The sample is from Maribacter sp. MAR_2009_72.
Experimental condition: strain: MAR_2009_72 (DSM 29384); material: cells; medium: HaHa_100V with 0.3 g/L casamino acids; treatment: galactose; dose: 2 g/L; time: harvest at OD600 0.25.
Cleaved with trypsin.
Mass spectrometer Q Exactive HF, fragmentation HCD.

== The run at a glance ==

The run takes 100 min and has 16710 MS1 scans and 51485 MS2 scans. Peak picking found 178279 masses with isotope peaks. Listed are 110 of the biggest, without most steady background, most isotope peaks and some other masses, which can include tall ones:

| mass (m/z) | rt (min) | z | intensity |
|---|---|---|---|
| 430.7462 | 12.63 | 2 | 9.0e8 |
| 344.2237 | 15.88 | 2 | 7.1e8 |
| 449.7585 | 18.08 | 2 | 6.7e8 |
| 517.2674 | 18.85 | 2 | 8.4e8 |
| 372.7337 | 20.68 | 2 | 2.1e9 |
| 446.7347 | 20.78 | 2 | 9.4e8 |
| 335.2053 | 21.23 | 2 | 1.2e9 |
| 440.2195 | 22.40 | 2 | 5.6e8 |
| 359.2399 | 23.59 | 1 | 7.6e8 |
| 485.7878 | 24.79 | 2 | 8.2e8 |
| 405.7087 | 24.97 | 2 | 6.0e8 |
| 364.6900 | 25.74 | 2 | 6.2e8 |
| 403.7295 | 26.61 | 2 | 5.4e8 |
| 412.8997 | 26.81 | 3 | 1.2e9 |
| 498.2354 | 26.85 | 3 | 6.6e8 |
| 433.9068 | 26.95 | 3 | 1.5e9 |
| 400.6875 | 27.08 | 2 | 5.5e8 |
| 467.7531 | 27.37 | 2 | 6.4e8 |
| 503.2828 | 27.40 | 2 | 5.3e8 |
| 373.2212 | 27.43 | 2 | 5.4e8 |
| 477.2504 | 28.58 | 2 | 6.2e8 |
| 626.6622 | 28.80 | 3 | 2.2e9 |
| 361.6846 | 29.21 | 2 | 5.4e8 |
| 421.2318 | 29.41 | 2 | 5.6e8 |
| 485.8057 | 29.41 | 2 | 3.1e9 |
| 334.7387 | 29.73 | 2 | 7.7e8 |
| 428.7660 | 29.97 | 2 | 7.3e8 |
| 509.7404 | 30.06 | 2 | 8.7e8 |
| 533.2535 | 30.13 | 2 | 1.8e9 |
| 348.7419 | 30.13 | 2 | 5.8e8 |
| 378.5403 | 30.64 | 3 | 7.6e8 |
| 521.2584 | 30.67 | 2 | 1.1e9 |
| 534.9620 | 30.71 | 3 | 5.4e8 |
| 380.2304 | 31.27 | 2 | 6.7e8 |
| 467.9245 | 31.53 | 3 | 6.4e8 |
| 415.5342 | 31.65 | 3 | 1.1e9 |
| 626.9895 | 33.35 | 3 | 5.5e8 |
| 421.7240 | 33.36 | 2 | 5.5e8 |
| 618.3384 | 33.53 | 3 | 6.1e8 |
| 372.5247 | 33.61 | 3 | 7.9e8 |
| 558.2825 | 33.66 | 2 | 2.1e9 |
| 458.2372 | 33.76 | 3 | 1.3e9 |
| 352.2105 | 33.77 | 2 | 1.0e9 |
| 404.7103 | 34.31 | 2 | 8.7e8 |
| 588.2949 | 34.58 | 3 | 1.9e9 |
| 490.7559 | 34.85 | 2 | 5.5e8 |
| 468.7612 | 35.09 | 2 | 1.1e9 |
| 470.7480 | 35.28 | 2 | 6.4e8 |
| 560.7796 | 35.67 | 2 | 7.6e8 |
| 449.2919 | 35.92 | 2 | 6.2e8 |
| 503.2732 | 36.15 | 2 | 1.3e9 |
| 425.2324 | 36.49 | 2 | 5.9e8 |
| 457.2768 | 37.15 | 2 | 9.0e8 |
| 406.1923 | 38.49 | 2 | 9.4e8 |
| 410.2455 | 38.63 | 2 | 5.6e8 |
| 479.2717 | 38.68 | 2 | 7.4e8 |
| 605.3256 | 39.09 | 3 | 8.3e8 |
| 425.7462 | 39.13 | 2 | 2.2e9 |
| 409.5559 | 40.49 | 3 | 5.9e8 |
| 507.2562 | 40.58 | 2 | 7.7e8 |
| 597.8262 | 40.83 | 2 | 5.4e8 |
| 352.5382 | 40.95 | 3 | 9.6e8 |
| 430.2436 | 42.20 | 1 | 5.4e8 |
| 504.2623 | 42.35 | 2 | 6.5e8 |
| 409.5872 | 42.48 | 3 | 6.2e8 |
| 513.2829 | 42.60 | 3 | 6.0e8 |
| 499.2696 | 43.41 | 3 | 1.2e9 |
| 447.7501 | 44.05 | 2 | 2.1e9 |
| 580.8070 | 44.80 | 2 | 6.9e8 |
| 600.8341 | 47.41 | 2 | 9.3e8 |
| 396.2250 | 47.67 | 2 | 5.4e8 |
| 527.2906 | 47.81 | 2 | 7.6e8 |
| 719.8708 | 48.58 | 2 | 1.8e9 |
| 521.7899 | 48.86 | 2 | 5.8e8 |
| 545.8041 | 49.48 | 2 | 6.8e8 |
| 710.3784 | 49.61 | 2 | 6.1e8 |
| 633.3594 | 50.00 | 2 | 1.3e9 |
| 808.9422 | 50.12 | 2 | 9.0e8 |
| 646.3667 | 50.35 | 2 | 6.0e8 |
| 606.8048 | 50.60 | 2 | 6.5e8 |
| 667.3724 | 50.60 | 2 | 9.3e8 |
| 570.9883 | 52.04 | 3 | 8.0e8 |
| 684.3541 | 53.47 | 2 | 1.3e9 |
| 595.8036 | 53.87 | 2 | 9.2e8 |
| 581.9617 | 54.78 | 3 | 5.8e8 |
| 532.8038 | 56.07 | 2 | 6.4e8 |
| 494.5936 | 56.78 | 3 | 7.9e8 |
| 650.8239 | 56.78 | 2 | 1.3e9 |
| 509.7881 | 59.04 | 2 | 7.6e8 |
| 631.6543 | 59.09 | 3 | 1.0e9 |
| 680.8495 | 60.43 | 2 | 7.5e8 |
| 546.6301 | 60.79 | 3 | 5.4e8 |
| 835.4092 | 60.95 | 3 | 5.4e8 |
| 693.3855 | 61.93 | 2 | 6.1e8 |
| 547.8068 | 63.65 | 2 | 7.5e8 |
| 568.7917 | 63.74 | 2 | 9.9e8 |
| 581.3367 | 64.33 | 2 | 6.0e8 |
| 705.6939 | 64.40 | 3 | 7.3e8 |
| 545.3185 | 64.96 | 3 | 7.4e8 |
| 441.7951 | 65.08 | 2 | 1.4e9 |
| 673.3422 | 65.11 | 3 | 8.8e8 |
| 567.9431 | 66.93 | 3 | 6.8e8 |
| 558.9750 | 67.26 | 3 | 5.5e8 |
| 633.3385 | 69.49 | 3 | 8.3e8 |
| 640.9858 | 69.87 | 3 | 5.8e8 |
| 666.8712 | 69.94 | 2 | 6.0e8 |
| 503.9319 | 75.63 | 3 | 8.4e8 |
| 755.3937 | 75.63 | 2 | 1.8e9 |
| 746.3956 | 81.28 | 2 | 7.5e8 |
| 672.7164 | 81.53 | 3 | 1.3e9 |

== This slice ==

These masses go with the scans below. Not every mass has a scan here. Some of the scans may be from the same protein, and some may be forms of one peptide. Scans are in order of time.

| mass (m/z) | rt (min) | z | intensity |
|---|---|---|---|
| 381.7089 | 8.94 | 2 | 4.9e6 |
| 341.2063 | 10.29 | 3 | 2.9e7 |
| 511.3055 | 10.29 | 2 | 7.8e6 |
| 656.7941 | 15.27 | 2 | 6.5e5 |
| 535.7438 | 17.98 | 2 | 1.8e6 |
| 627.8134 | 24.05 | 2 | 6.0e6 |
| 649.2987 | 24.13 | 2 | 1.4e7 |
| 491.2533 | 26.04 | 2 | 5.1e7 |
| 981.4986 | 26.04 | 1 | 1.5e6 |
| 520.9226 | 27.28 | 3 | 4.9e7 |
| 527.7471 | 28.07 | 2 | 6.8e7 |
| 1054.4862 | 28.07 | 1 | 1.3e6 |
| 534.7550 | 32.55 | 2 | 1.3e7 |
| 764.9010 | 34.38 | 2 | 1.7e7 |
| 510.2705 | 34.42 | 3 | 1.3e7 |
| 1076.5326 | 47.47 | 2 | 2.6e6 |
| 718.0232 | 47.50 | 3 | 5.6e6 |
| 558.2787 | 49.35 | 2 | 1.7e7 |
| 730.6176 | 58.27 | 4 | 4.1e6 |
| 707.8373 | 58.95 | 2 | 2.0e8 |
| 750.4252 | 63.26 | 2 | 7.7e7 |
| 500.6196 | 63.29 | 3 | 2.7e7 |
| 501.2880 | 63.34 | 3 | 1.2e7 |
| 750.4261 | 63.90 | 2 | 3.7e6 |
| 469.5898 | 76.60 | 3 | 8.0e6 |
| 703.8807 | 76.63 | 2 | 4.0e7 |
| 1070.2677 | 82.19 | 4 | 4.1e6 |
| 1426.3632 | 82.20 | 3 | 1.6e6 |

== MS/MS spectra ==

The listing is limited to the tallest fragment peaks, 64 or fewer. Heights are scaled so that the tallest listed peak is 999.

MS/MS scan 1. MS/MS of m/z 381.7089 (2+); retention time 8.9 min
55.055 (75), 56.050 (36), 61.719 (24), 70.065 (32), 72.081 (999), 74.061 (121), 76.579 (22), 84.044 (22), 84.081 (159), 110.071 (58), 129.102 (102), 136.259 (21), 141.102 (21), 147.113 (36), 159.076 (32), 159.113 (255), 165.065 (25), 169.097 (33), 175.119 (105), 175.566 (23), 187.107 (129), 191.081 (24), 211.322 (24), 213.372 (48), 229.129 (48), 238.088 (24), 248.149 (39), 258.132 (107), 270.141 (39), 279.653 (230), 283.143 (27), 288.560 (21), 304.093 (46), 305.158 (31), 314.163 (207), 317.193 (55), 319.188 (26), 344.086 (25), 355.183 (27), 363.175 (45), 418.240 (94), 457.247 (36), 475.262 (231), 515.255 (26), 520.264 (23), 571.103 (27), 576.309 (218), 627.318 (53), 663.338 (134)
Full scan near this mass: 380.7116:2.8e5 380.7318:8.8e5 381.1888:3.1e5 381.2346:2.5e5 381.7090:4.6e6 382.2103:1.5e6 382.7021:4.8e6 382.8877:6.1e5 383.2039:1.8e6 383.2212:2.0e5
Annotation: y1 +R (175.119), y3 +AA (317.193), y4 +T (418.240), y5 +G (475.262), y6 +T (576.309), y7 +S (663.338), b2 +VS (187.107), y2-NH3 (229.129), y5-H2O (457.247), y6-H2O++ (279.653), b2-H2O (169.097), a2 (159.113), int(TG) (159.076), immonium V (72.081), immonium T (74.061)
Leading candidate: VSTGTAAR, 99%

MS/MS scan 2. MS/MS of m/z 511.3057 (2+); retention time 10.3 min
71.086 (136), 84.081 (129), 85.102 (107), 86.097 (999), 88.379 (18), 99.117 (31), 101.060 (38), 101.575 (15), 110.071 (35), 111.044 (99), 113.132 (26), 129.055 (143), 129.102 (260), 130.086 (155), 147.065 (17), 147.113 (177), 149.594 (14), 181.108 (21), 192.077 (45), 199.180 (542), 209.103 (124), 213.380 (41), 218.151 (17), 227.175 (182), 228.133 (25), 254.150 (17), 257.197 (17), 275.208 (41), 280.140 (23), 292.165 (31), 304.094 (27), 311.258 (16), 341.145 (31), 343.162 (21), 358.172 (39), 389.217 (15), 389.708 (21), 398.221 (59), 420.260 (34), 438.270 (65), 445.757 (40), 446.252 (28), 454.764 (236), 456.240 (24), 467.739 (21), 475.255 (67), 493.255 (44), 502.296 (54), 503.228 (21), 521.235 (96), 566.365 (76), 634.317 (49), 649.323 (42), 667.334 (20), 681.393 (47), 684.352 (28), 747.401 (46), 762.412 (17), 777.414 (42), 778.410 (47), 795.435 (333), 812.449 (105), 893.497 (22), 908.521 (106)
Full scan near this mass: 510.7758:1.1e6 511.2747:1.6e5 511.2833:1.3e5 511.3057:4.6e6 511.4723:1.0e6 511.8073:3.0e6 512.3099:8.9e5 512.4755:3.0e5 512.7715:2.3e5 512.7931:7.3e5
Annotation: y1 +K (147.113), y2 +K (275.208), y3 +Y (438.270), y4 +K (566.365), y5 +D (681.393), y6 +N (795.435), y6++ (398.221), y7 +L (908.521), y7++ (454.764), b2 +IL (227.175), b4 +ND (456.240), b6 +KY (747.401), y1-H2O (129.102), y1-NH3 (130.086), y2-H2O (257.197), y3-H2O (420.260), y6-NH3 (778.410), y6-H2O++ (389.217), y6-NH3++ (389.708), y7-H2O++ (445.757), y7-NH3++ (446.252), a2 (199.180), parent-H2O++ (502.296), int(LN) (228.133), int(KY) (292.165), int(LND) (343.162), int(NDK) (358.172), int(NDKY) (521.235), immonium K-NH3 (84.081), immonium L/I (86.097)
Leading candidate: ILNDKYKK, 99%
From: Outer membrane protein (SAMN05192545_3420, A0ABY0UXB6, Maribacter dokdonensis)

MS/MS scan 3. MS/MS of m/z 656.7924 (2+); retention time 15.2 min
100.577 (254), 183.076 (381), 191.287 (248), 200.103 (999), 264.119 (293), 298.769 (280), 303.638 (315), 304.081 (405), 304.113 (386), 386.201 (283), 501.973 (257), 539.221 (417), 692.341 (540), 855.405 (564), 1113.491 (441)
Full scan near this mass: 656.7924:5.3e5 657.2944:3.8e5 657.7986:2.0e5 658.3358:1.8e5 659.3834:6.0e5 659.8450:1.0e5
Annotation: y6 (692.341), y7 +Y (855.405), y9 +EE (1113.491), b2 +AQ (200.103), y3-NH3 (386.201), b2-NH3 (183.076)
Leading candidate: AQEEYAAM(+15.99)QQK, 90%
From: Outer membrane protein (SAMN05192545_3420, A0ABY0UXB6, Maribacter dokdonensis)

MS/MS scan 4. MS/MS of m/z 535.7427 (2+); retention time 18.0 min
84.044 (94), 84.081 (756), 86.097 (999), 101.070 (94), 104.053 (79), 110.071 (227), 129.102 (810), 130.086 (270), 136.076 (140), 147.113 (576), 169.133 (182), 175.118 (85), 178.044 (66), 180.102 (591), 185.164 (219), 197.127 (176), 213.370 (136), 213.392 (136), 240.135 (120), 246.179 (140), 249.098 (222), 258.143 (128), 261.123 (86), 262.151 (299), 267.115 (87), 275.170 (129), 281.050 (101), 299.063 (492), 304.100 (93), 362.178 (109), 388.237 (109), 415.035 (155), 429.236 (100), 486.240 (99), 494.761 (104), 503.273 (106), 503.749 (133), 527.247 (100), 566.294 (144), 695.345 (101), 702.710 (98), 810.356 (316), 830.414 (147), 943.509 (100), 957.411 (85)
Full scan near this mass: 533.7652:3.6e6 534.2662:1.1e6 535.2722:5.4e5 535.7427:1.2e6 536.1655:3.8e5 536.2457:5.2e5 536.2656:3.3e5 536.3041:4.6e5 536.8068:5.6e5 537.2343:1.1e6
Annotation: y1 +K (147.113), y2 +Q (275.170), y4 +YQ (566.294), y5 +E (695.345), y6 +D (810.356), y7 +M(+15.99) (957.411), b2 +LM(+15.99) (261.123), y1-H2O (129.102), y1-NH3 (130.086), y2-NH3 (258.143), b2-CH4SO (197.127), immonium E-H2O (84.044), immonium K-NH3 (84.081), immonium L/I (86.097), immonium Q (101.070), immonium M (104.053), immonium Y (136.076)
Leading candidate: LM(+15.99)DEYQQK, 99%
From: Outer membrane protein (SAMN05192545_3420, A0ABY0UXB6, Maribacter dokdonensis)

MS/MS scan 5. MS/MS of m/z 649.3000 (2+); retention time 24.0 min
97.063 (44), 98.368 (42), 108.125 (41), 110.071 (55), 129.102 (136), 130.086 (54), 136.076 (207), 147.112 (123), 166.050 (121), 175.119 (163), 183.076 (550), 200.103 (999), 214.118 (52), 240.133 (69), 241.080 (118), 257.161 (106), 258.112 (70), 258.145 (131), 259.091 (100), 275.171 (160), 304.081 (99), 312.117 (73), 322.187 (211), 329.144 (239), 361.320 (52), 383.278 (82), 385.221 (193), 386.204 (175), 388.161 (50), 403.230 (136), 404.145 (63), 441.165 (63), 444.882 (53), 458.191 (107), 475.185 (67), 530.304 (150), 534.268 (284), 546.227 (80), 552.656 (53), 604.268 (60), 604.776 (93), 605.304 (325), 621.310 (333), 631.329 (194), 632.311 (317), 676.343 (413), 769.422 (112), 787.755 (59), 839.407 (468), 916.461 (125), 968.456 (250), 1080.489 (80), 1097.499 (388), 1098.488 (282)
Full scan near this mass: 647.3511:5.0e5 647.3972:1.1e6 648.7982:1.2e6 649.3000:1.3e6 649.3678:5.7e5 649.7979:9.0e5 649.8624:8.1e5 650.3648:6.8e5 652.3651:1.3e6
Annotation: y1 +K (147.112), y2 +Q (275.171), y3 +Q (403.230), y4 +M (534.268), y5 +A (605.304), y6 +A (676.343), y7 +Y (839.407), y8 +E (968.456), y9 +E (1097.499), b2 +AQ (200.103), b3 +E (329.144), b4 +E (458.191), y1-H2O (129.102), y1-NH3 (130.086), y2-H2O (257.161), y2-NH3 (258.145), y3-H2O (385.221), y3-NH3 (386.204), y10-H2O++ (604.268), y10-NH3++ (604.776), b2-NH3 (183.076), b3-NH3 (312.117), b4-NH3 (441.165), int(EE-H2O) (241.080), int(EE) (259.091), int(MQQ) (388.161), immonium Y (136.076)
Leading candidate: AQEEYAAMQQK as its M+1 isotope, 99%
From: Outer membrane protein (SAMN05192545_3420, A0ABY0UXB6, Maribacter dokdonensis)

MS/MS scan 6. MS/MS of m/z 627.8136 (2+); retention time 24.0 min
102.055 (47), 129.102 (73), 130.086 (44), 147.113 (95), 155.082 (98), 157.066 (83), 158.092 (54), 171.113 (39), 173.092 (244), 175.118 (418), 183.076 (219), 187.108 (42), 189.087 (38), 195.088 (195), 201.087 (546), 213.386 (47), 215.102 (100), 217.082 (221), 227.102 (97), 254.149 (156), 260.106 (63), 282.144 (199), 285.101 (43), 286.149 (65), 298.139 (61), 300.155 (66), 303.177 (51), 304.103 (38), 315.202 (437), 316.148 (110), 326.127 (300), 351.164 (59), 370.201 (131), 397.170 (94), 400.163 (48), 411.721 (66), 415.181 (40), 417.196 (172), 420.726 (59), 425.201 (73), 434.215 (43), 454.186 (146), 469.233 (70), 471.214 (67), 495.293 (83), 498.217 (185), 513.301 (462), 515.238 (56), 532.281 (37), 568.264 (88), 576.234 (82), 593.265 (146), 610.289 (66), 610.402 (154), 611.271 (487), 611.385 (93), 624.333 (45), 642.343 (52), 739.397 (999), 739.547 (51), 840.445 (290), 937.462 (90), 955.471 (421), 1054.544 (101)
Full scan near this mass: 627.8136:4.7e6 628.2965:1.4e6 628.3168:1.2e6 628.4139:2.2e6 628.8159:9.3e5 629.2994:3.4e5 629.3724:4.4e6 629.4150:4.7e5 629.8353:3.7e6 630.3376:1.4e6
Annotation: y1 +K (147.113), y3 +PA (315.202), y5 +PT (513.301), y6 +E (642.343), y7 +P (739.397), y7++ (370.201), y8 +T (840.445), y8++ (420.726), y9 +D (955.471), y10 +V (1054.544), b2 +EA (201.087), b3 +V (300.155), b4 +D (415.181), y1-H2O (129.102), y1-NH3 (130.086), y5-H2O (495.293), y6-H2O (624.333), y8-H2O++ (411.721), y9-H2O (937.462), y9-H2O++ (469.233), b2-H2O (183.076), b3-H2O (282.144), b4-H2O (397.170), b5-H2O (498.217), a1 (102.055), a2 (173.092), int(AV) (171.113), int(VD-CO) (187.108), int(DT-CO) (189.087), int(VD) (215.102), int(DT) (217.082), int(PE) (227.102), int(VDT-H2O) (298.139), int(VDT) (316.148), int(TPEP) (425.201)
Leading candidate: EAVDTPEPTPAK, 99%

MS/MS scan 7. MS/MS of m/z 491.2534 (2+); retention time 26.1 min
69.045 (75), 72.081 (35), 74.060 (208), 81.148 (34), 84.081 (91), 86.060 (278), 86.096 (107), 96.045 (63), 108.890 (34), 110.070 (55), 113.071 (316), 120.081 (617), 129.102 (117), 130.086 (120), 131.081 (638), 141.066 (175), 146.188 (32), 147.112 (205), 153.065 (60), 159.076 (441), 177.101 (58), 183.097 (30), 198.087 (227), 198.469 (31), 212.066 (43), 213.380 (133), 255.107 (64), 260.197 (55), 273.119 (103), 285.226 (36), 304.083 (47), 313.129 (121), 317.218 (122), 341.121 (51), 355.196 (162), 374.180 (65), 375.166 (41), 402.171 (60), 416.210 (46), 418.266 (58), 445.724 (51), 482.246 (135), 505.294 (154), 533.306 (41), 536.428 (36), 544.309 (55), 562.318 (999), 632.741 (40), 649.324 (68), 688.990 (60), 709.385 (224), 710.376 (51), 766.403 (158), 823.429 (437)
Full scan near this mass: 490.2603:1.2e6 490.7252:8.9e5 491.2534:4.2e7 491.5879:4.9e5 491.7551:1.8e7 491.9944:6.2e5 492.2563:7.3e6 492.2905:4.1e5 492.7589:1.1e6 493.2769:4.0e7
Annotation: y1 +K (147.112), y2 +I (260.197), y3 +G (317.218), y4 +T (418.266), y5 +S (505.294), y6 +G (562.318), y7 +F (709.385), y7++ (355.196), y8 +G (766.403), y9 +G (823.429), b2 +GT (159.076), b4 +GG (273.119), y1-H2O (129.102), y1-NH3 (130.086), y6-H2O (544.309), b2-H2O (141.066), b3-H2O (198.087), b4-H2O (255.107), b5-H2O (402.171), a2 (131.081), parent-H2O++ (482.246), immonium T (74.060), immonium K-NH3 (84.081), immonium L/I (86.096), immonium F (120.081)
Leading candidate: GTGGFGSTGIK, 99%

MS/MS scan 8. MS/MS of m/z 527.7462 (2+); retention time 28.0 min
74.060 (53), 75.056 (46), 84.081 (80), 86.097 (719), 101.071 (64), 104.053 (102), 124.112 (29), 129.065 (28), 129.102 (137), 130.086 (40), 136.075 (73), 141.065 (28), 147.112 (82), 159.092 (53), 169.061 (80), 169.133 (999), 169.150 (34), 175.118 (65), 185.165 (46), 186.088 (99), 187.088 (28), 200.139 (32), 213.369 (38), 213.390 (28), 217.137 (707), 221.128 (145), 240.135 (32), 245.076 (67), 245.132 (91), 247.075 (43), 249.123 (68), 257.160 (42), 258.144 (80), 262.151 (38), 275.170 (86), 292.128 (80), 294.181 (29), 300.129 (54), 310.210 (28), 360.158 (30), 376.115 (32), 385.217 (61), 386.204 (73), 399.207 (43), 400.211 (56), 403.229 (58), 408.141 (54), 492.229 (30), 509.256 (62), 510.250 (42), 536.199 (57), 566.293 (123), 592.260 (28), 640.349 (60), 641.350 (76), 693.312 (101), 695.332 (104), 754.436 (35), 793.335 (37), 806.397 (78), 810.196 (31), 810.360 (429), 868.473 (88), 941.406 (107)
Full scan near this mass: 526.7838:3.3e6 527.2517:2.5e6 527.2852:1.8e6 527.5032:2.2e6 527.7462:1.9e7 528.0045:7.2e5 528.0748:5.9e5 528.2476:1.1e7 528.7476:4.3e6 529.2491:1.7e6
Against scan 4, this peptide measures about 15.99 Da lighter. Shared peaks include that scan's y1, y2, y4, y5 and y6. Shifted by that mass: scan 4's b2 to 245.132, y7 to 941.406.
Annotation: y1 +K (147.112), y2 +Q (275.170), y3 +Q (403.229), y4 +Y (566.293), y5 +E (695.332), y6 +D (810.360), y7 +M (941.406), b2 +LM (245.132), b3 +D (360.158), y1-H2O (129.102), y1-NH3 (130.086), y2-H2O (257.160), y2-NH3 (258.144), y3-H2O (385.217), y3-NH3 (386.204), y6-NH3 (793.335), a2 (217.137), int(DE) (245.076), int(MD) (247.075), int(YQ) (292.128), int(MDE) (376.115), int(DEY) (408.141), int(DEYQ) (536.199), immonium K-NH3 (84.081), immonium L/I (86.097), immonium Q (101.071), immonium M (104.053), immonium Y (136.075)
Leading candidate: LMDEYQQK, 99%
From: Outer membrane protein (SAMN05192545_3420, A0ABY0UXB6, Maribacter dokdonensis)

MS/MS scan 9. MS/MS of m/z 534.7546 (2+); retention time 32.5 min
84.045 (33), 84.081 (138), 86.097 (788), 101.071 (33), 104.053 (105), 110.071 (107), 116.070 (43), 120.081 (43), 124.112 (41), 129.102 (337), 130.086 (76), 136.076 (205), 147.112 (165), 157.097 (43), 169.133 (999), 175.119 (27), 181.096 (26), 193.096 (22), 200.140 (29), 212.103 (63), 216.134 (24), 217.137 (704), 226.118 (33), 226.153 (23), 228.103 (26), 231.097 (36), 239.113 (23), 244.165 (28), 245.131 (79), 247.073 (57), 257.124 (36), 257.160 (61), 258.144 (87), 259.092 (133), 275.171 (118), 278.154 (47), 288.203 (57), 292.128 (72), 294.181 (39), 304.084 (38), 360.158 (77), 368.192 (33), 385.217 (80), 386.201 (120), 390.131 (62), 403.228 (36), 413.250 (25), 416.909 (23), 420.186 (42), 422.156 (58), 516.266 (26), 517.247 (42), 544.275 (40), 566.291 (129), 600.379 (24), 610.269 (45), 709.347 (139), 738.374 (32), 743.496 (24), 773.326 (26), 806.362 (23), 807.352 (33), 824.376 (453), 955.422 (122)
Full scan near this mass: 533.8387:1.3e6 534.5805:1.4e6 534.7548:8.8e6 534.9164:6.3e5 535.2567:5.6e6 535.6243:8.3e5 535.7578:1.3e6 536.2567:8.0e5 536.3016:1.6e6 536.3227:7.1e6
Relative to scan 8, the neutral mass is about 14.02 Da heavier. Recurring here: scan 8's b2, b3, y1, y2, y3 and y4. Moved by the same mass: scan 8's y5 to 709.347, y6 to 824.376, y7 to 955.422.
Annotation: y1 +K (147.112), y2 +Q (275.171), y3 +Q (403.228), y4 +Y (566.291), y5 +E(+14.02) (709.347), y6 +D (824.376), y7 +M (955.422), b2 +LM (245.131), b3 +D (360.158), y1-H2O (129.102), y1-NH3 (130.086), y2-H2O (257.160), y2-NH3 (258.144), y3-H2O (385.217), y3-NH3 (386.201), y6-H2O (806.362), y6-NH3 (807.352), a2 (217.137), int(DE(+14.02)-CO) (231.097), int(MD) (247.073), int(QQ) (257.124), int(DE(+14.02)) (259.092), int(YQ) (292.128), int(MDE(+14.02)) (390.131), int(YQQ) (420.186), int(DE(+14.02)Y) (422.156), immonium Q-NH3 (84.045), immonium K-NH3 (84.081), immonium L/I (86.097), immonium Q (101.071), immonium M (104.053), immonium Y (136.076)
Leading candidate: LMDE(+14.02)YQQK, 90%
From: Outer membrane protein (SAMN05192545_3420, A0ABY0UXB6, Maribacter dokdonensis)

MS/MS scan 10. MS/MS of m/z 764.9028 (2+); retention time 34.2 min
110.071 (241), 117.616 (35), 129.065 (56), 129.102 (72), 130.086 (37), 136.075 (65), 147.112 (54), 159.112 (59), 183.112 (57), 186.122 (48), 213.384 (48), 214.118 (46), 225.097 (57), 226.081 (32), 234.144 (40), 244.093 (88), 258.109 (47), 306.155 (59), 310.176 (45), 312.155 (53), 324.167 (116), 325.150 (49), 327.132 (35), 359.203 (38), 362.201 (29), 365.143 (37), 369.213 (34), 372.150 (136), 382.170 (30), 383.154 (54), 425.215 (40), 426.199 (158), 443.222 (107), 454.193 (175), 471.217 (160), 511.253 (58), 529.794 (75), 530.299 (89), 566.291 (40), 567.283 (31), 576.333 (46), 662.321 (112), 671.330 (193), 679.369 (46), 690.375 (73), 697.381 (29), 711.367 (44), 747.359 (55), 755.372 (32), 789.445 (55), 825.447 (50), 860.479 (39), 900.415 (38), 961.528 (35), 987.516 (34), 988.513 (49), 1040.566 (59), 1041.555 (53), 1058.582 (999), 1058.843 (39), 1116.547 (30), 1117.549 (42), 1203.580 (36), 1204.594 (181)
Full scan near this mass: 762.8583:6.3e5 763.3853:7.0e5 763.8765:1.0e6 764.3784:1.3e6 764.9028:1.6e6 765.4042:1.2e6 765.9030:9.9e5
Annotation: y1 +K (147.112), y2 +S (234.144), y3 +Q (362.201), y5 +TI (576.333), y6 +N (690.375), y7 +V (789.445), y8 +A (860.479), y9 +T (961.528), y10 +P (1058.582), y10++ (529.794), b2 +GA (129.065), b3 +E (258.109), b4 +N (372.150), b5 +V (471.217), y1-H2O (129.102), y1-NH3 (130.086), y10-H2O (1040.566), y10-NH3 (1041.555), b5-NH3 (454.193), a5 (443.222), int(NV-CO) (186.122), int(NV) (214.118), int(EN-H2O) (226.081), int(EN) (244.093), int(VPTA) (369.213), y10++ iso1 (530.299)
Leading candidate: GAENVPTAVNTIQSK, 99%

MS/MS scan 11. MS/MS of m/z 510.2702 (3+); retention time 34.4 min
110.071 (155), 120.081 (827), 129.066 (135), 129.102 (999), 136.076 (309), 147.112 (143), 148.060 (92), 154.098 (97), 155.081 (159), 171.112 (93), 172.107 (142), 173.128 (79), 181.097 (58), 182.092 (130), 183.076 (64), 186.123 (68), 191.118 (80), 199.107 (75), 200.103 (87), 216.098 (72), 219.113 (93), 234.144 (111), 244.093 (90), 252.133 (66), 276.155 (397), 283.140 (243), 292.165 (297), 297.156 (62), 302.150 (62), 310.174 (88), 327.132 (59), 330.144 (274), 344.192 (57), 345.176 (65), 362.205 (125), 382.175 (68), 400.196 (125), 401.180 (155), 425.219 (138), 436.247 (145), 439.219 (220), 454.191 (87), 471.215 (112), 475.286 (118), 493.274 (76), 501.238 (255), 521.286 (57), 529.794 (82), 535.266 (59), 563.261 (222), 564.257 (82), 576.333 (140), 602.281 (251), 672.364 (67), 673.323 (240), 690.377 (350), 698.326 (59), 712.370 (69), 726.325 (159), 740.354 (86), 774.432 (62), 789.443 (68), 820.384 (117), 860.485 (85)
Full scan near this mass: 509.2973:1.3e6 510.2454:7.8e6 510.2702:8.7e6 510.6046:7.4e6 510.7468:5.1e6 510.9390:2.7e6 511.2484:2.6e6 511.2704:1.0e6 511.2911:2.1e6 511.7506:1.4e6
Same neutral mass as scan 10, in a different charge state and at about the same time. The peaks in common include scan 10's y1, y2, y3, y5, y6, y7, y8 and y10++.
Annotation: y1 +K (147.112), y2 +S (234.144), y3 +Q (362.205), y4 +I (475.286), y5 +T (576.333), y6 +N (690.377), y7 +V (789.443), y8 +A (860.485), y10++ +PT (529.794), b2 +GA (129.066), b5 +ENV (471.215), b8 +PTA (740.354), y1-H2O (129.102), y3-H2O (344.192), y3-NH3 (345.176), y6-H2O (672.364), y10-NH3++ (521.286), b5-NH3 (454.191)
Leading candidate: GAENVPTAVNTIQSK, 99%

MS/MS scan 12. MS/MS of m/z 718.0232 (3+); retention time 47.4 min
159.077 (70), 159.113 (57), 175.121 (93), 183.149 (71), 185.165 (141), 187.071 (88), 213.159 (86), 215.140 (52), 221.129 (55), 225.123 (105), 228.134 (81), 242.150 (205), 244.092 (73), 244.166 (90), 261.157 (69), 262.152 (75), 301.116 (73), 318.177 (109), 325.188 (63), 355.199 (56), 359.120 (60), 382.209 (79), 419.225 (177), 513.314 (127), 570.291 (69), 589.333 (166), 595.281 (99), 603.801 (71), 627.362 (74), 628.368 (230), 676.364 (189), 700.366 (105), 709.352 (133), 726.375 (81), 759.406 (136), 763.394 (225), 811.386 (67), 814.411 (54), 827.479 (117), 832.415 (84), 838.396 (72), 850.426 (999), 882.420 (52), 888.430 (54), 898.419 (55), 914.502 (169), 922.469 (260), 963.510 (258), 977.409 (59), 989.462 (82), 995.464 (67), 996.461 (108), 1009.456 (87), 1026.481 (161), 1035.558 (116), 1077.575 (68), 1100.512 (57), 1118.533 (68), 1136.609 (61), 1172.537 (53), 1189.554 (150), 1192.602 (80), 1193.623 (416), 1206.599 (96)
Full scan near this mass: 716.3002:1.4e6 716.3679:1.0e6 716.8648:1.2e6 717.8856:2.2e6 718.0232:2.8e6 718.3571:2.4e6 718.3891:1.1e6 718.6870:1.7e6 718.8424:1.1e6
Annotation: y2 +NK (261.157), y3 +G (318.177), y4 +T (419.225), y6 +GL (589.333), y7 +S (676.364), y8 +S (763.394), y9 +S (850.426), y10 +I (963.510), b2 +VL (213.159), b5 +NNE (570.291), b7 +GV (726.375), b10 +EGN (1026.481), b11 +Y (1189.554), y9-H2O (832.415), b7-NH3 (709.352), b8-NH3 (838.396), b10-NH3 (1009.456), a2 (185.165), int(TG) (159.077), int(EG) (187.071), int(LT) (215.140), int(LN) (228.134), int(NE) (244.092), int(NEG) (301.116)
Leading candidate: VLNNEGVEGNYISSSGLTGNK, 99%
Looks chimeric with: IQGTIYMPSVTPK, charge 2, m/z 717.89; its peaks: b2 (242.150), y2 (244.166), y6 (628.368), y7 (759.406), y8 (922.469), y9 (1035.558), y10 (1136.609), y11 (1193.623)

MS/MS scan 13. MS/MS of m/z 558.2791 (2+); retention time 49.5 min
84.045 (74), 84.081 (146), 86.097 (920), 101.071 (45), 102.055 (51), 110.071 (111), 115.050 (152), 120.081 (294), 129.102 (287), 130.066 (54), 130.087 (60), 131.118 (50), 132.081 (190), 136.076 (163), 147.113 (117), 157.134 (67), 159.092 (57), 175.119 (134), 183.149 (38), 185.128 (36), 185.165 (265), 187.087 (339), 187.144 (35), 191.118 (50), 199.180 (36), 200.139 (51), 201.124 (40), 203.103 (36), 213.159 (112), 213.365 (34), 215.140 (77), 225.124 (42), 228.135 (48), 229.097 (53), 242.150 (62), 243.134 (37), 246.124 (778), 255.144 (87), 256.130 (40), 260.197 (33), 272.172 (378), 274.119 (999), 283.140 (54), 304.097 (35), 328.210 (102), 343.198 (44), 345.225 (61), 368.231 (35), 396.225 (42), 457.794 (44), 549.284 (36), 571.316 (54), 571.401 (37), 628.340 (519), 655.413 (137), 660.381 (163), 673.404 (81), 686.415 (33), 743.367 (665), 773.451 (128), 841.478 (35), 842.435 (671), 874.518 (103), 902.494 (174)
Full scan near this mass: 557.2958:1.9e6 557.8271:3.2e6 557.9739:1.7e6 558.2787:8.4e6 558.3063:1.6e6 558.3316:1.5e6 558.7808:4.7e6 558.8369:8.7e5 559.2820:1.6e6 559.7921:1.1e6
Annotation: y1 +R (175.119), y2 +P (272.172), y5 +GLE (571.316), y6 +G (628.340), y7 +D (743.367), y8 +V (842.435), b2 +SW (274.119), y2-NH3 (255.144), a2 (246.124), int(GG) (115.050), int(LE-CO) (215.140), int(LE-H2O) (225.124), int(GGL) (228.135), int(LE) (243.134), immonium E-H2O (84.045), immonium L/I (86.097), immonium E (102.055), immonium W (159.092)
Leading candidate: SWVDGGLEPR, 99%
Looks chimeric with: VLESDLIAVR, charge 2, m/z 557.83; its peaks: b2 (213.159), y3 (345.225), y6 (686.415), y7 (773.451), y8 (902.494)

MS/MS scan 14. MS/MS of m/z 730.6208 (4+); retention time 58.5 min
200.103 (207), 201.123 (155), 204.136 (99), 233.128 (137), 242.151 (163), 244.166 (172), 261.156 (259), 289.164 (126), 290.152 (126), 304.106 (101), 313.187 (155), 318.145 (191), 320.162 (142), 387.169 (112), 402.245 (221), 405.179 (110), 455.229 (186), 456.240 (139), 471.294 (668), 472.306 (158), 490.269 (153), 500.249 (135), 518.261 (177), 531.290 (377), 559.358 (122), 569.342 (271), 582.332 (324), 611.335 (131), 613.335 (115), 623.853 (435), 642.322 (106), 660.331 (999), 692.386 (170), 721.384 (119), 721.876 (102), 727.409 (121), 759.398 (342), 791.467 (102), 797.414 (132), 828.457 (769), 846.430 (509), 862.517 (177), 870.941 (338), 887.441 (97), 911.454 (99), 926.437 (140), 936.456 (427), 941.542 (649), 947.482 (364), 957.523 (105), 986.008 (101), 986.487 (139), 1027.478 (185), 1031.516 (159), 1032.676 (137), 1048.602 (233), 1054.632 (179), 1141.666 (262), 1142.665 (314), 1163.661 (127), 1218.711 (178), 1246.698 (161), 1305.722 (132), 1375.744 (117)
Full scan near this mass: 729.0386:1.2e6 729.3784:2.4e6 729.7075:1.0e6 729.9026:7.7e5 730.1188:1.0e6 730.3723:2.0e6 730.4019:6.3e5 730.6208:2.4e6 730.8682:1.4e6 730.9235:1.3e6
Annotation: y2 +NR (289.164), y3 +L (402.245), y4 +E (531.290), y5 +E (660.331), y6 +V (759.398), y7 +S (846.430), y8 +T (947.482), y16++ (887.441), b3 +GAA (200.103), b4 +L (313.187), b6 +KQ (569.342), b10 (1031.516), b17++ (870.941), b18++ +M (936.456), b19++ +V (986.008), y5-H2O (642.322)
Leading candidate: GAALKQPYSDLPAHYGAMVTSVEELNR as its M+2 isotope, 99%

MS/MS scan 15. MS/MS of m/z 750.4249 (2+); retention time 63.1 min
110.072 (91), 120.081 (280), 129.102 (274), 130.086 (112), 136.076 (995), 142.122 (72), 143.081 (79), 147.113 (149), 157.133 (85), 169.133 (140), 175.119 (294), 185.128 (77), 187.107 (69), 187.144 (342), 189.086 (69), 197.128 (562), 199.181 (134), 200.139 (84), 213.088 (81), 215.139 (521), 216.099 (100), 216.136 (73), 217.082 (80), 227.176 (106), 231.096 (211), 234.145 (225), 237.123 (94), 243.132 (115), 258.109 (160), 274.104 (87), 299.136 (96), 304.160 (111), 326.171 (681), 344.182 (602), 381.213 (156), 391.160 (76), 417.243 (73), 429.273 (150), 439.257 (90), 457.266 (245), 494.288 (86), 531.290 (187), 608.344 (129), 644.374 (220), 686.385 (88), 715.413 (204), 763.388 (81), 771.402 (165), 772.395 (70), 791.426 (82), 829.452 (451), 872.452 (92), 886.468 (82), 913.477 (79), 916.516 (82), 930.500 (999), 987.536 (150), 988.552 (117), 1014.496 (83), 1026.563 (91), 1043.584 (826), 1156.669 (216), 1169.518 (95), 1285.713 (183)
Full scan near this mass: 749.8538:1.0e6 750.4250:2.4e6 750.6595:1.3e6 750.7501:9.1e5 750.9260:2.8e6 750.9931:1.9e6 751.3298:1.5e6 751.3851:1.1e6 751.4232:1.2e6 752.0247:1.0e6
Annotation: y1 +R (175.119), y2 +E (304.160), y3 +I (417.243), y4 +N (531.290), y5 +L (644.374), y6 +A (715.413), y7 +N (829.452), y8 +T (930.500), y9 +L (1043.584), y10 +I (1156.669), y11 +E (1285.713), b2 +IT (215.139), b3 +E (344.182), b4 +I (457.266), y8-NH3 (913.477), y9-NH3 (1026.563), b2-H2O (197.128), b3-H2O (326.171), b4-H2O (439.257), a2 (187.144), a4 (429.273), int(AL-CO) (157.133), int(AL) (185.128), int(IL-CO) (199.181), int(TE-H2O) (213.088), int(TN) (216.099), int(IL) (227.176), int(TE) (231.096), int(EI) (243.132)
Leading candidate: ITEILTNALNIER, 99%

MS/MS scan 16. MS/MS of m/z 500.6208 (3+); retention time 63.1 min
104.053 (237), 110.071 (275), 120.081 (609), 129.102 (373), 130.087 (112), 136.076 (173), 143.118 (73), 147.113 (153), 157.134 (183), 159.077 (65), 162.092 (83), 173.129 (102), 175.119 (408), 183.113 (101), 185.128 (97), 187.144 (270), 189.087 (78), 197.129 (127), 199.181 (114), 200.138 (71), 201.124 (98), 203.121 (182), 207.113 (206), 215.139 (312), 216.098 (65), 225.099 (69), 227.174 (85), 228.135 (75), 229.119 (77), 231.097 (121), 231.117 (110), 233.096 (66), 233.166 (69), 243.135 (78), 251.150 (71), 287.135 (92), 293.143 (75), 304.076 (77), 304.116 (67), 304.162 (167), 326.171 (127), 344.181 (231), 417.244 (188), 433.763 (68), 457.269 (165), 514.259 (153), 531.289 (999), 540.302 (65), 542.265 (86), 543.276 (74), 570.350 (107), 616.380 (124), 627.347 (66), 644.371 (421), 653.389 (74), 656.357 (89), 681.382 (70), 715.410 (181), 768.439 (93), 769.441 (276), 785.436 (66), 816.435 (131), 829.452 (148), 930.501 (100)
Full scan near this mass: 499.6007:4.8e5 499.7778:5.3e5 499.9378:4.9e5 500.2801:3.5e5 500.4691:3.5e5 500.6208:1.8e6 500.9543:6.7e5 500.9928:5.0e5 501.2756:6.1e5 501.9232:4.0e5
Same neutral mass as scan 15, at another charge and at about the same time. Recurring here: scan 15's y1, y2, y3, y4, y5, y6, y7 and y8.
Annotation: y1 +R (175.119), y2 +E (304.162), y3 +I (417.244), y4 +N (531.289), y5 +L (644.371), y6 +A (715.410), y7 +N (829.452), y8 +T (930.501), b2 +IT (215.139), b3 +E (344.181), b4 +I (457.269), b5 +L (570.350), b7 +TN (785.436), y2-NH3 (287.135), y4-NH3 (514.259), y5-NH3 (627.347), b2-H2O (197.129), b3-H2O (326.171), b6-H2O (653.389), a2 (187.144), int(AL-CO) (157.134), int(AL) (185.128), int(IL-CO) (199.181), int(LN-CO) (200.138), int(TN) (216.098), int(IL) (227.174), int(LN) (228.135), int(TE) (231.097), int(EI) (243.135)
Leading candidate: ITEILTNALNIER, 99%

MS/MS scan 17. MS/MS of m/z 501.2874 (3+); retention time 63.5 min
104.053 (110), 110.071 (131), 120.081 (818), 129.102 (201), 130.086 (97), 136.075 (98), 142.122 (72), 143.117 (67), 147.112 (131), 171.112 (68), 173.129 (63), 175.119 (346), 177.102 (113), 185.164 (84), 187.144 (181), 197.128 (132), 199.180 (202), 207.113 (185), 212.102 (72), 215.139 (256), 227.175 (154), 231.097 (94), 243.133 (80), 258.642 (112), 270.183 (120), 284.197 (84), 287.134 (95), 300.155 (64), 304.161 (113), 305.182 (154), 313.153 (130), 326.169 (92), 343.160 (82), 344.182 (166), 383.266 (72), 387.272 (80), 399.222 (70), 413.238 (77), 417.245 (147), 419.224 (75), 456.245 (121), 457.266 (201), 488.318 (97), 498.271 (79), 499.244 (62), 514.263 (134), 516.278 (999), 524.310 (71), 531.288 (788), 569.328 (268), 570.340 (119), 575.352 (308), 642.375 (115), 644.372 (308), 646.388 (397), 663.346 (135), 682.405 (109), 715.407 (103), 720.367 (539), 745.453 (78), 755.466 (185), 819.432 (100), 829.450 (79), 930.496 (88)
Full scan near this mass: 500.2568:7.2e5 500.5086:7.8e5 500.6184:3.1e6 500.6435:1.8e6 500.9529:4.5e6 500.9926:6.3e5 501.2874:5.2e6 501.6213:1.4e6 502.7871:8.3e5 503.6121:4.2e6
Annotation: y1 +R (175.119), y2 +E (304.161), y3 +I (417.245), y4 +N (531.288), y5 +L (644.372), y6 +A (715.407), y7 +N (829.450), y8 +T (930.496), b2 +IT (215.139), b3 +E (344.182), b4 +I (457.266), y2-NH3 (287.134), y4-NH3 (514.263), b2-H2O (197.128), b3-H2O (326.169), a2 (187.144)
Leading candidate: ITEILTNALNIER as its M+2 isotope, 99%

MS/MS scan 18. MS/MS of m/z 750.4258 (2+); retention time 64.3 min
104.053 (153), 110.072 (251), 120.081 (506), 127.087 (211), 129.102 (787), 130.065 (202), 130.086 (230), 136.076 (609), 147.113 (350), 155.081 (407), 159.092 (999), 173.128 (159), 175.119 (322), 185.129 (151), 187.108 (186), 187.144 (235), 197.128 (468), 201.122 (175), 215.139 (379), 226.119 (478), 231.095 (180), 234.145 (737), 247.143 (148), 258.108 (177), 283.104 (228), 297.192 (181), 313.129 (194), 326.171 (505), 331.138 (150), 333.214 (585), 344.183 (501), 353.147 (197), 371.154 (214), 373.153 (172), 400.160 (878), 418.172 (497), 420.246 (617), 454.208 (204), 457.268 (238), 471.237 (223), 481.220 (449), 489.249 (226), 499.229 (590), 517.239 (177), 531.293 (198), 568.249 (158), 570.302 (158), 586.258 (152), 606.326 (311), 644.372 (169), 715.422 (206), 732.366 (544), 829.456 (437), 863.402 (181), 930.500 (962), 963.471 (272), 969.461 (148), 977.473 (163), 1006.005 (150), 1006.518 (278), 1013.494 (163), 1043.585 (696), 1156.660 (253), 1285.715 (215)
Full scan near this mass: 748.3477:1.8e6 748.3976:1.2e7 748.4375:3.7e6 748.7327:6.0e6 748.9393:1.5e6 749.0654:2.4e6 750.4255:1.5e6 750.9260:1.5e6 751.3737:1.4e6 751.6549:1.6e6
The same precursor as scan 15. Recurring here: scan 15's y1, y4, y5, y7, y8, y9, y10 and y11.
Annotation: y1 +R (175.119), y4 +NIE (531.293), y5 +L (644.372), y7 +NA (829.456), y8 +T (930.500), y9 +L (1043.585), y10 +I (1156.660), y11 +E (1285.715), b2 +IT (215.139), b3 +E (344.183), b4 +I (457.268), b2-H2O (197.128), b3-H2O (326.171), a2 (187.144)
Leading candidate: ITEILTNALNIER, 99%

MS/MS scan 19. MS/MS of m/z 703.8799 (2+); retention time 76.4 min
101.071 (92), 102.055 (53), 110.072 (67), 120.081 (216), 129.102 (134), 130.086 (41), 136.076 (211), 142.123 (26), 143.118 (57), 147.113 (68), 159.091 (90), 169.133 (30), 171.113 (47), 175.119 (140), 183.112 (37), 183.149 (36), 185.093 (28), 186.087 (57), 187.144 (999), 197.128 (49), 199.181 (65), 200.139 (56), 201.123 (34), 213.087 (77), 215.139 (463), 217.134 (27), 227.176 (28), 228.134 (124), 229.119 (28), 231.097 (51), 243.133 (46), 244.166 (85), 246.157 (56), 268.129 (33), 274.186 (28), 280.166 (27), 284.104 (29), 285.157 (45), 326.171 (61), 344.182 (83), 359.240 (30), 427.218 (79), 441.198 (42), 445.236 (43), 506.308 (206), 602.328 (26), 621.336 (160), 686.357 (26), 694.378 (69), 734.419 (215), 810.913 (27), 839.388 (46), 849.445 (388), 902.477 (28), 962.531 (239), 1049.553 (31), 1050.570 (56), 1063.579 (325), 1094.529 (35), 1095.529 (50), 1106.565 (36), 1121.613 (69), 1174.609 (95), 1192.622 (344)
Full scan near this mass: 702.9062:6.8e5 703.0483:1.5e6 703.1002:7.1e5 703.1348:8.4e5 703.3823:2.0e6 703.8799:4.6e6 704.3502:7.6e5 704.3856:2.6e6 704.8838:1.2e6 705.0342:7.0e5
Annotation: y1 +R (175.119), y2 +A (246.157), y3 +L (359.240), y4 +F (506.308), y5 +D (621.336), y6 +L (734.419), y7 +D (849.445), y8 +L (962.531), y9 +T (1063.579), y10 +E (1192.622), b2 +TL (215.139), b3 +E (344.182), y10-H2O (1174.609), b2-H2O (197.128), b3-H2O (326.171), b4-H2O (427.218), a2 (187.144), int(LD-CO) (201.123), int(ET-H2O) (213.087), int(LD) (229.119), int(ET) (231.097), int(LE) (243.133), immonium E (102.055), immonium F (120.081)
Leading candidate: TLETLDLDFLAR, 99%

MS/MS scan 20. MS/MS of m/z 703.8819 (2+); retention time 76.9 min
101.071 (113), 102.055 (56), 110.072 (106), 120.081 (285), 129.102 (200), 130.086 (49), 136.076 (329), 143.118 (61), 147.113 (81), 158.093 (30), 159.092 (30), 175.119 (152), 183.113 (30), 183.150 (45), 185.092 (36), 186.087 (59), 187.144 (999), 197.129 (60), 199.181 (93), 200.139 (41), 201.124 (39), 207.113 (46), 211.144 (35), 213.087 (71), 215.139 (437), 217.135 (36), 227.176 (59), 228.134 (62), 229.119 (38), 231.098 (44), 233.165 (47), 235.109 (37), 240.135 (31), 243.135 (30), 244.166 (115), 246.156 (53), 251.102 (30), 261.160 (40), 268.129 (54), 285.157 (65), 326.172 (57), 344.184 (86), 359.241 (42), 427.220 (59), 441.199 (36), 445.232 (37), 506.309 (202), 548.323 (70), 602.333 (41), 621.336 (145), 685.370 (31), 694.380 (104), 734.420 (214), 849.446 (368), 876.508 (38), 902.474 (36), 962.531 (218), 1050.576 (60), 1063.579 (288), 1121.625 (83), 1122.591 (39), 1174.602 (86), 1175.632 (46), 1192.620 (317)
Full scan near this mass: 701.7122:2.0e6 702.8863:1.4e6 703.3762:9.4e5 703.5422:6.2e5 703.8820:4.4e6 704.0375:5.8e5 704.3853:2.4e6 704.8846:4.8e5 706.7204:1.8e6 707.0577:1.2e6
The same precursor as scan 19. The peaks in common include that scan's y3, y4, y5, y6, y7, y8, y9 and y10.
Annotation: y1 +R (175.119), y2 +A (246.156), y3 +L (359.241), y4 +F (506.309), y5 +D (621.336), y6 +L (734.420), y7 +D (849.446), y8 +L (962.531), y9 +T (1063.579), y10 +E (1192.620), b2 +TL (215.139), b3 +E (344.184), b4 +T (445.232), y1-NH3 (158.093), y10-H2O (1174.602), b2-H2O (197.129), b3-H2O (326.172), b4-H2O (427.220), a2 (187.144), int(LD-CO) (201.124), int(ET-H2O) (213.087), int(LD) (229.119), int(ET) (231.098), int(FL-CO) (233.165), int(LE) (243.135), int(FL) (261.160), immonium E (102.055), immonium F (120.081)
Leading candidate: TLETLDLDFLAR, 99%

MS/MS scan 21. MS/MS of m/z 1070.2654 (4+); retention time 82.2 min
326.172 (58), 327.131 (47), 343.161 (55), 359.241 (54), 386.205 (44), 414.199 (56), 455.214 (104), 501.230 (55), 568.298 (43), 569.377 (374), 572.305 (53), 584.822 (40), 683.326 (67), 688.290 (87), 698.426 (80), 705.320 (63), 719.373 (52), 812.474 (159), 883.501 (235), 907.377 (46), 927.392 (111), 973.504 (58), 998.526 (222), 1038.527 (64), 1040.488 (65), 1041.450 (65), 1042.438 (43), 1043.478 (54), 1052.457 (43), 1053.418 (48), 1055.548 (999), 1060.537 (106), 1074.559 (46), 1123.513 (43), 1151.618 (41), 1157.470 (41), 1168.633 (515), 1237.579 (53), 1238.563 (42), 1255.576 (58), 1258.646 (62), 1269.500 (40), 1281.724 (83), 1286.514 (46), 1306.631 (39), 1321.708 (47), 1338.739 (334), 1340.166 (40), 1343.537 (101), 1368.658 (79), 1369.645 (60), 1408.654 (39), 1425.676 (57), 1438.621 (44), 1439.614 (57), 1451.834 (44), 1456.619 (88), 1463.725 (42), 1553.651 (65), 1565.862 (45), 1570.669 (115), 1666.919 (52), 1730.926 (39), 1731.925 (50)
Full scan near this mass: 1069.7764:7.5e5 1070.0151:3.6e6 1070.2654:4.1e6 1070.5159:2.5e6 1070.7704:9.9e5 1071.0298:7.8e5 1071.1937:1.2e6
Annotation: y3 +LAR (359.241), y5 +PL (569.377), y6 +E (698.426), y8 +AN (883.501), y9 +D (998.526), y10 +G (1055.548), y11 +L (1168.633), y11++ (584.822), y12 +I (1281.724), y13 +G (1338.739), y14 +L (1451.834), y15 +N (1565.862), y16 +T (1666.919), b3 +VEN (343.161), b4 +A (414.199), b5 +S (501.230), b7 +GF (705.320), b9 +SD (907.377), b11 +YS (1157.470), b12 +E (1286.514), b13 +G (1343.537), b14 +L (1456.619), b15 +N (1570.669), y10-NH3 (1038.527), y11-NH3 (1151.618), y13-NH3 (1321.708), b7-NH3 (688.290), b10-NH3 (1053.418), b12-NH3 (1269.500), b14-H2O (1438.621), b15-NH3 (1553.651), a4 (386.205), int(PDI) (326.172), int(NPD) (327.131), int(PDIE) (455.214), int(PDIEL) (568.298), int(PDIELD) (683.326), b14-H2O iso1 (1439.614)
Leading candidate: VENASGFSDYSEGLNPDIELDEDITNLGILGDANEPLLAR as its M+2 isotope, 95%

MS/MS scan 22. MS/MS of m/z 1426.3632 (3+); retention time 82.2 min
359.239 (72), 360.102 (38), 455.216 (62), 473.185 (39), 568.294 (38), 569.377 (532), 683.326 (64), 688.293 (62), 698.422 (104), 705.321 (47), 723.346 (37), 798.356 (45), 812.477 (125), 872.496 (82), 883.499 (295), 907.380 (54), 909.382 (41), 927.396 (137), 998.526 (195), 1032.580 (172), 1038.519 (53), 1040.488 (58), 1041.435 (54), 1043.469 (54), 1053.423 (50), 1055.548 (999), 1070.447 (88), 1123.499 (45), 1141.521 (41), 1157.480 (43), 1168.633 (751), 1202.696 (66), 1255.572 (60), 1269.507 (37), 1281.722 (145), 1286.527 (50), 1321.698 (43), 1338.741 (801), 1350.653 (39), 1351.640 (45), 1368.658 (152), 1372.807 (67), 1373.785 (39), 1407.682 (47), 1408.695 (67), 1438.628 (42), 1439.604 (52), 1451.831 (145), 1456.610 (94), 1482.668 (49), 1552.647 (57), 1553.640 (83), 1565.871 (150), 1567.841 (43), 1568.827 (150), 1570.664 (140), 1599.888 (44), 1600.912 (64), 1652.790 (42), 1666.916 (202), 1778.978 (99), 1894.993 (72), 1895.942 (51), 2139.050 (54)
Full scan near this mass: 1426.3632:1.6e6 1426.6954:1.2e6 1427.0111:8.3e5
Annotation: y3 +LAR (359.239), y5 +PL (569.377), y6 +E (698.422), y8 +AN (883.499), y9 +D (998.526), y10 +G (1055.548), y11 +L (1168.633), y12 +I (1281.722), y13 +G (1338.741), y14 +L (1451.831), y15 +N (1565.871), y16 +T (1666.916), b7 (705.321), b9 +SD (907.380), b10 +Y (1070.447), b11 +S (1157.480), b12 +E (1286.527), b14 +GL (1456.610), b15 +N (1570.664), y10-NH3 (1038.519), y13-NH3 (1321.698), b7-NH3 (688.293), b10-NH3 (1053.423), b12-NH3 (1269.507), b14-H2O (1438.628), b14-NH3 (1439.604), b15-H2O (1552.647), b15-NH3 (1553.640), int(DED) (360.102), int(PDIE) (455.216), int(LDED) (473.185), int(PDIELD) (683.326)
Leading candidate: VENASGFSDYSEGLNPDIELDEDITNLGILGDANEPLLAR as its M+1 isotope, 99%

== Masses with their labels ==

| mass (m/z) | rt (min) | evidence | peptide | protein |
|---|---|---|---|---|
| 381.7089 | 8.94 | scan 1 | VSTGTAAR | - |
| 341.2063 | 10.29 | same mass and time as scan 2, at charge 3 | ILNDKYKK | Outer membrane protein (A0ABY0UXB6) |
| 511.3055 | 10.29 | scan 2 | ILNDKYKK | Outer membrane protein (A0ABY0UXB6) |
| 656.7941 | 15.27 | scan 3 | AQEEYAAM(+15.99)QQK | Outer membrane protein (A0ABY0UXB6) |
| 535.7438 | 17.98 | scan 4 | LM(+15.99)DEYQQK | Outer membrane protein (A0ABY0UXB6) |
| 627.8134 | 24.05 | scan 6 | EAVDTPEPTPAK | - |
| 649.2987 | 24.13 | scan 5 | AQEEYAAMQQK as its M+1 isotope | Outer membrane protein (A0ABY0UXB6) |
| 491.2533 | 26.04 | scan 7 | GTGGFGSTGIK | - |
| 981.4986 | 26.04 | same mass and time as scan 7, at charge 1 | GTGGFGSTGIK | - |
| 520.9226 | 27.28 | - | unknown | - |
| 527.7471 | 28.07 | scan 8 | LMDEYQQK | Outer membrane protein (A0ABY0UXB6) |
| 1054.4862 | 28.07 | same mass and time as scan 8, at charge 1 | LMDEYQQK | Outer membrane protein (A0ABY0UXB6) |
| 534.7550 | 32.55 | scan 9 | LMDE(+14.02)YQQK | Outer membrane protein (A0ABY0UXB6) |
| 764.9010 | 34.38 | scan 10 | GAENVPTAVNTIQSK | - |
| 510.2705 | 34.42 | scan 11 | GAENVPTAVNTIQSK | - |
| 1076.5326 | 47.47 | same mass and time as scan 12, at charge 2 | VLNNEGVEGNYISSSGLTGNK | - |
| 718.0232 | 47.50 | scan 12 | VLNNEGVEGNYISSSGLTGNK | - |
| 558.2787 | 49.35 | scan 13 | SWVDGGLEPR | - |
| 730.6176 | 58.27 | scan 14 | GAALKQPYSDLPAHYGAMVTSVEELNR as its M+2 isotope | - |
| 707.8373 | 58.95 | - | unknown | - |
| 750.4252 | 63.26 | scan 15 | ITEILTNALNIER | - |
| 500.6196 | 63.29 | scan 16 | ITEILTNALNIER | - |
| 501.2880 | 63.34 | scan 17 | ITEILTNALNIER as its M+2 isotope | - |
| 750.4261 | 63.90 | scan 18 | ITEILTNALNIER | - |
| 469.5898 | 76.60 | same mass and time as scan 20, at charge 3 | TLETLDLDFLAR | - |
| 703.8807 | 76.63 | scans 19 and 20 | TLETLDLDFLAR | - |
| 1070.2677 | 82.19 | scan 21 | VENASGFSDYSEGLNPDIELDEDITNLGILGDANEPLLAR as its M+2 isotope | - |
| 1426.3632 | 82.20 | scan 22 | VENASGFSDYSEGLNPDIELDEDITNLGILGDANEPLLAR as its M+1 isotope | - |

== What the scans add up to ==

- Scans 2, 3, 4, 5, 8 and 9: 3 peptides of Outer membrane protein (SAMN05192545_3420, A0ABY0UXB6, Maribacter dokdonensis). These scans cover residues 29-36, 80-90 and 161-168 of its 168 residues.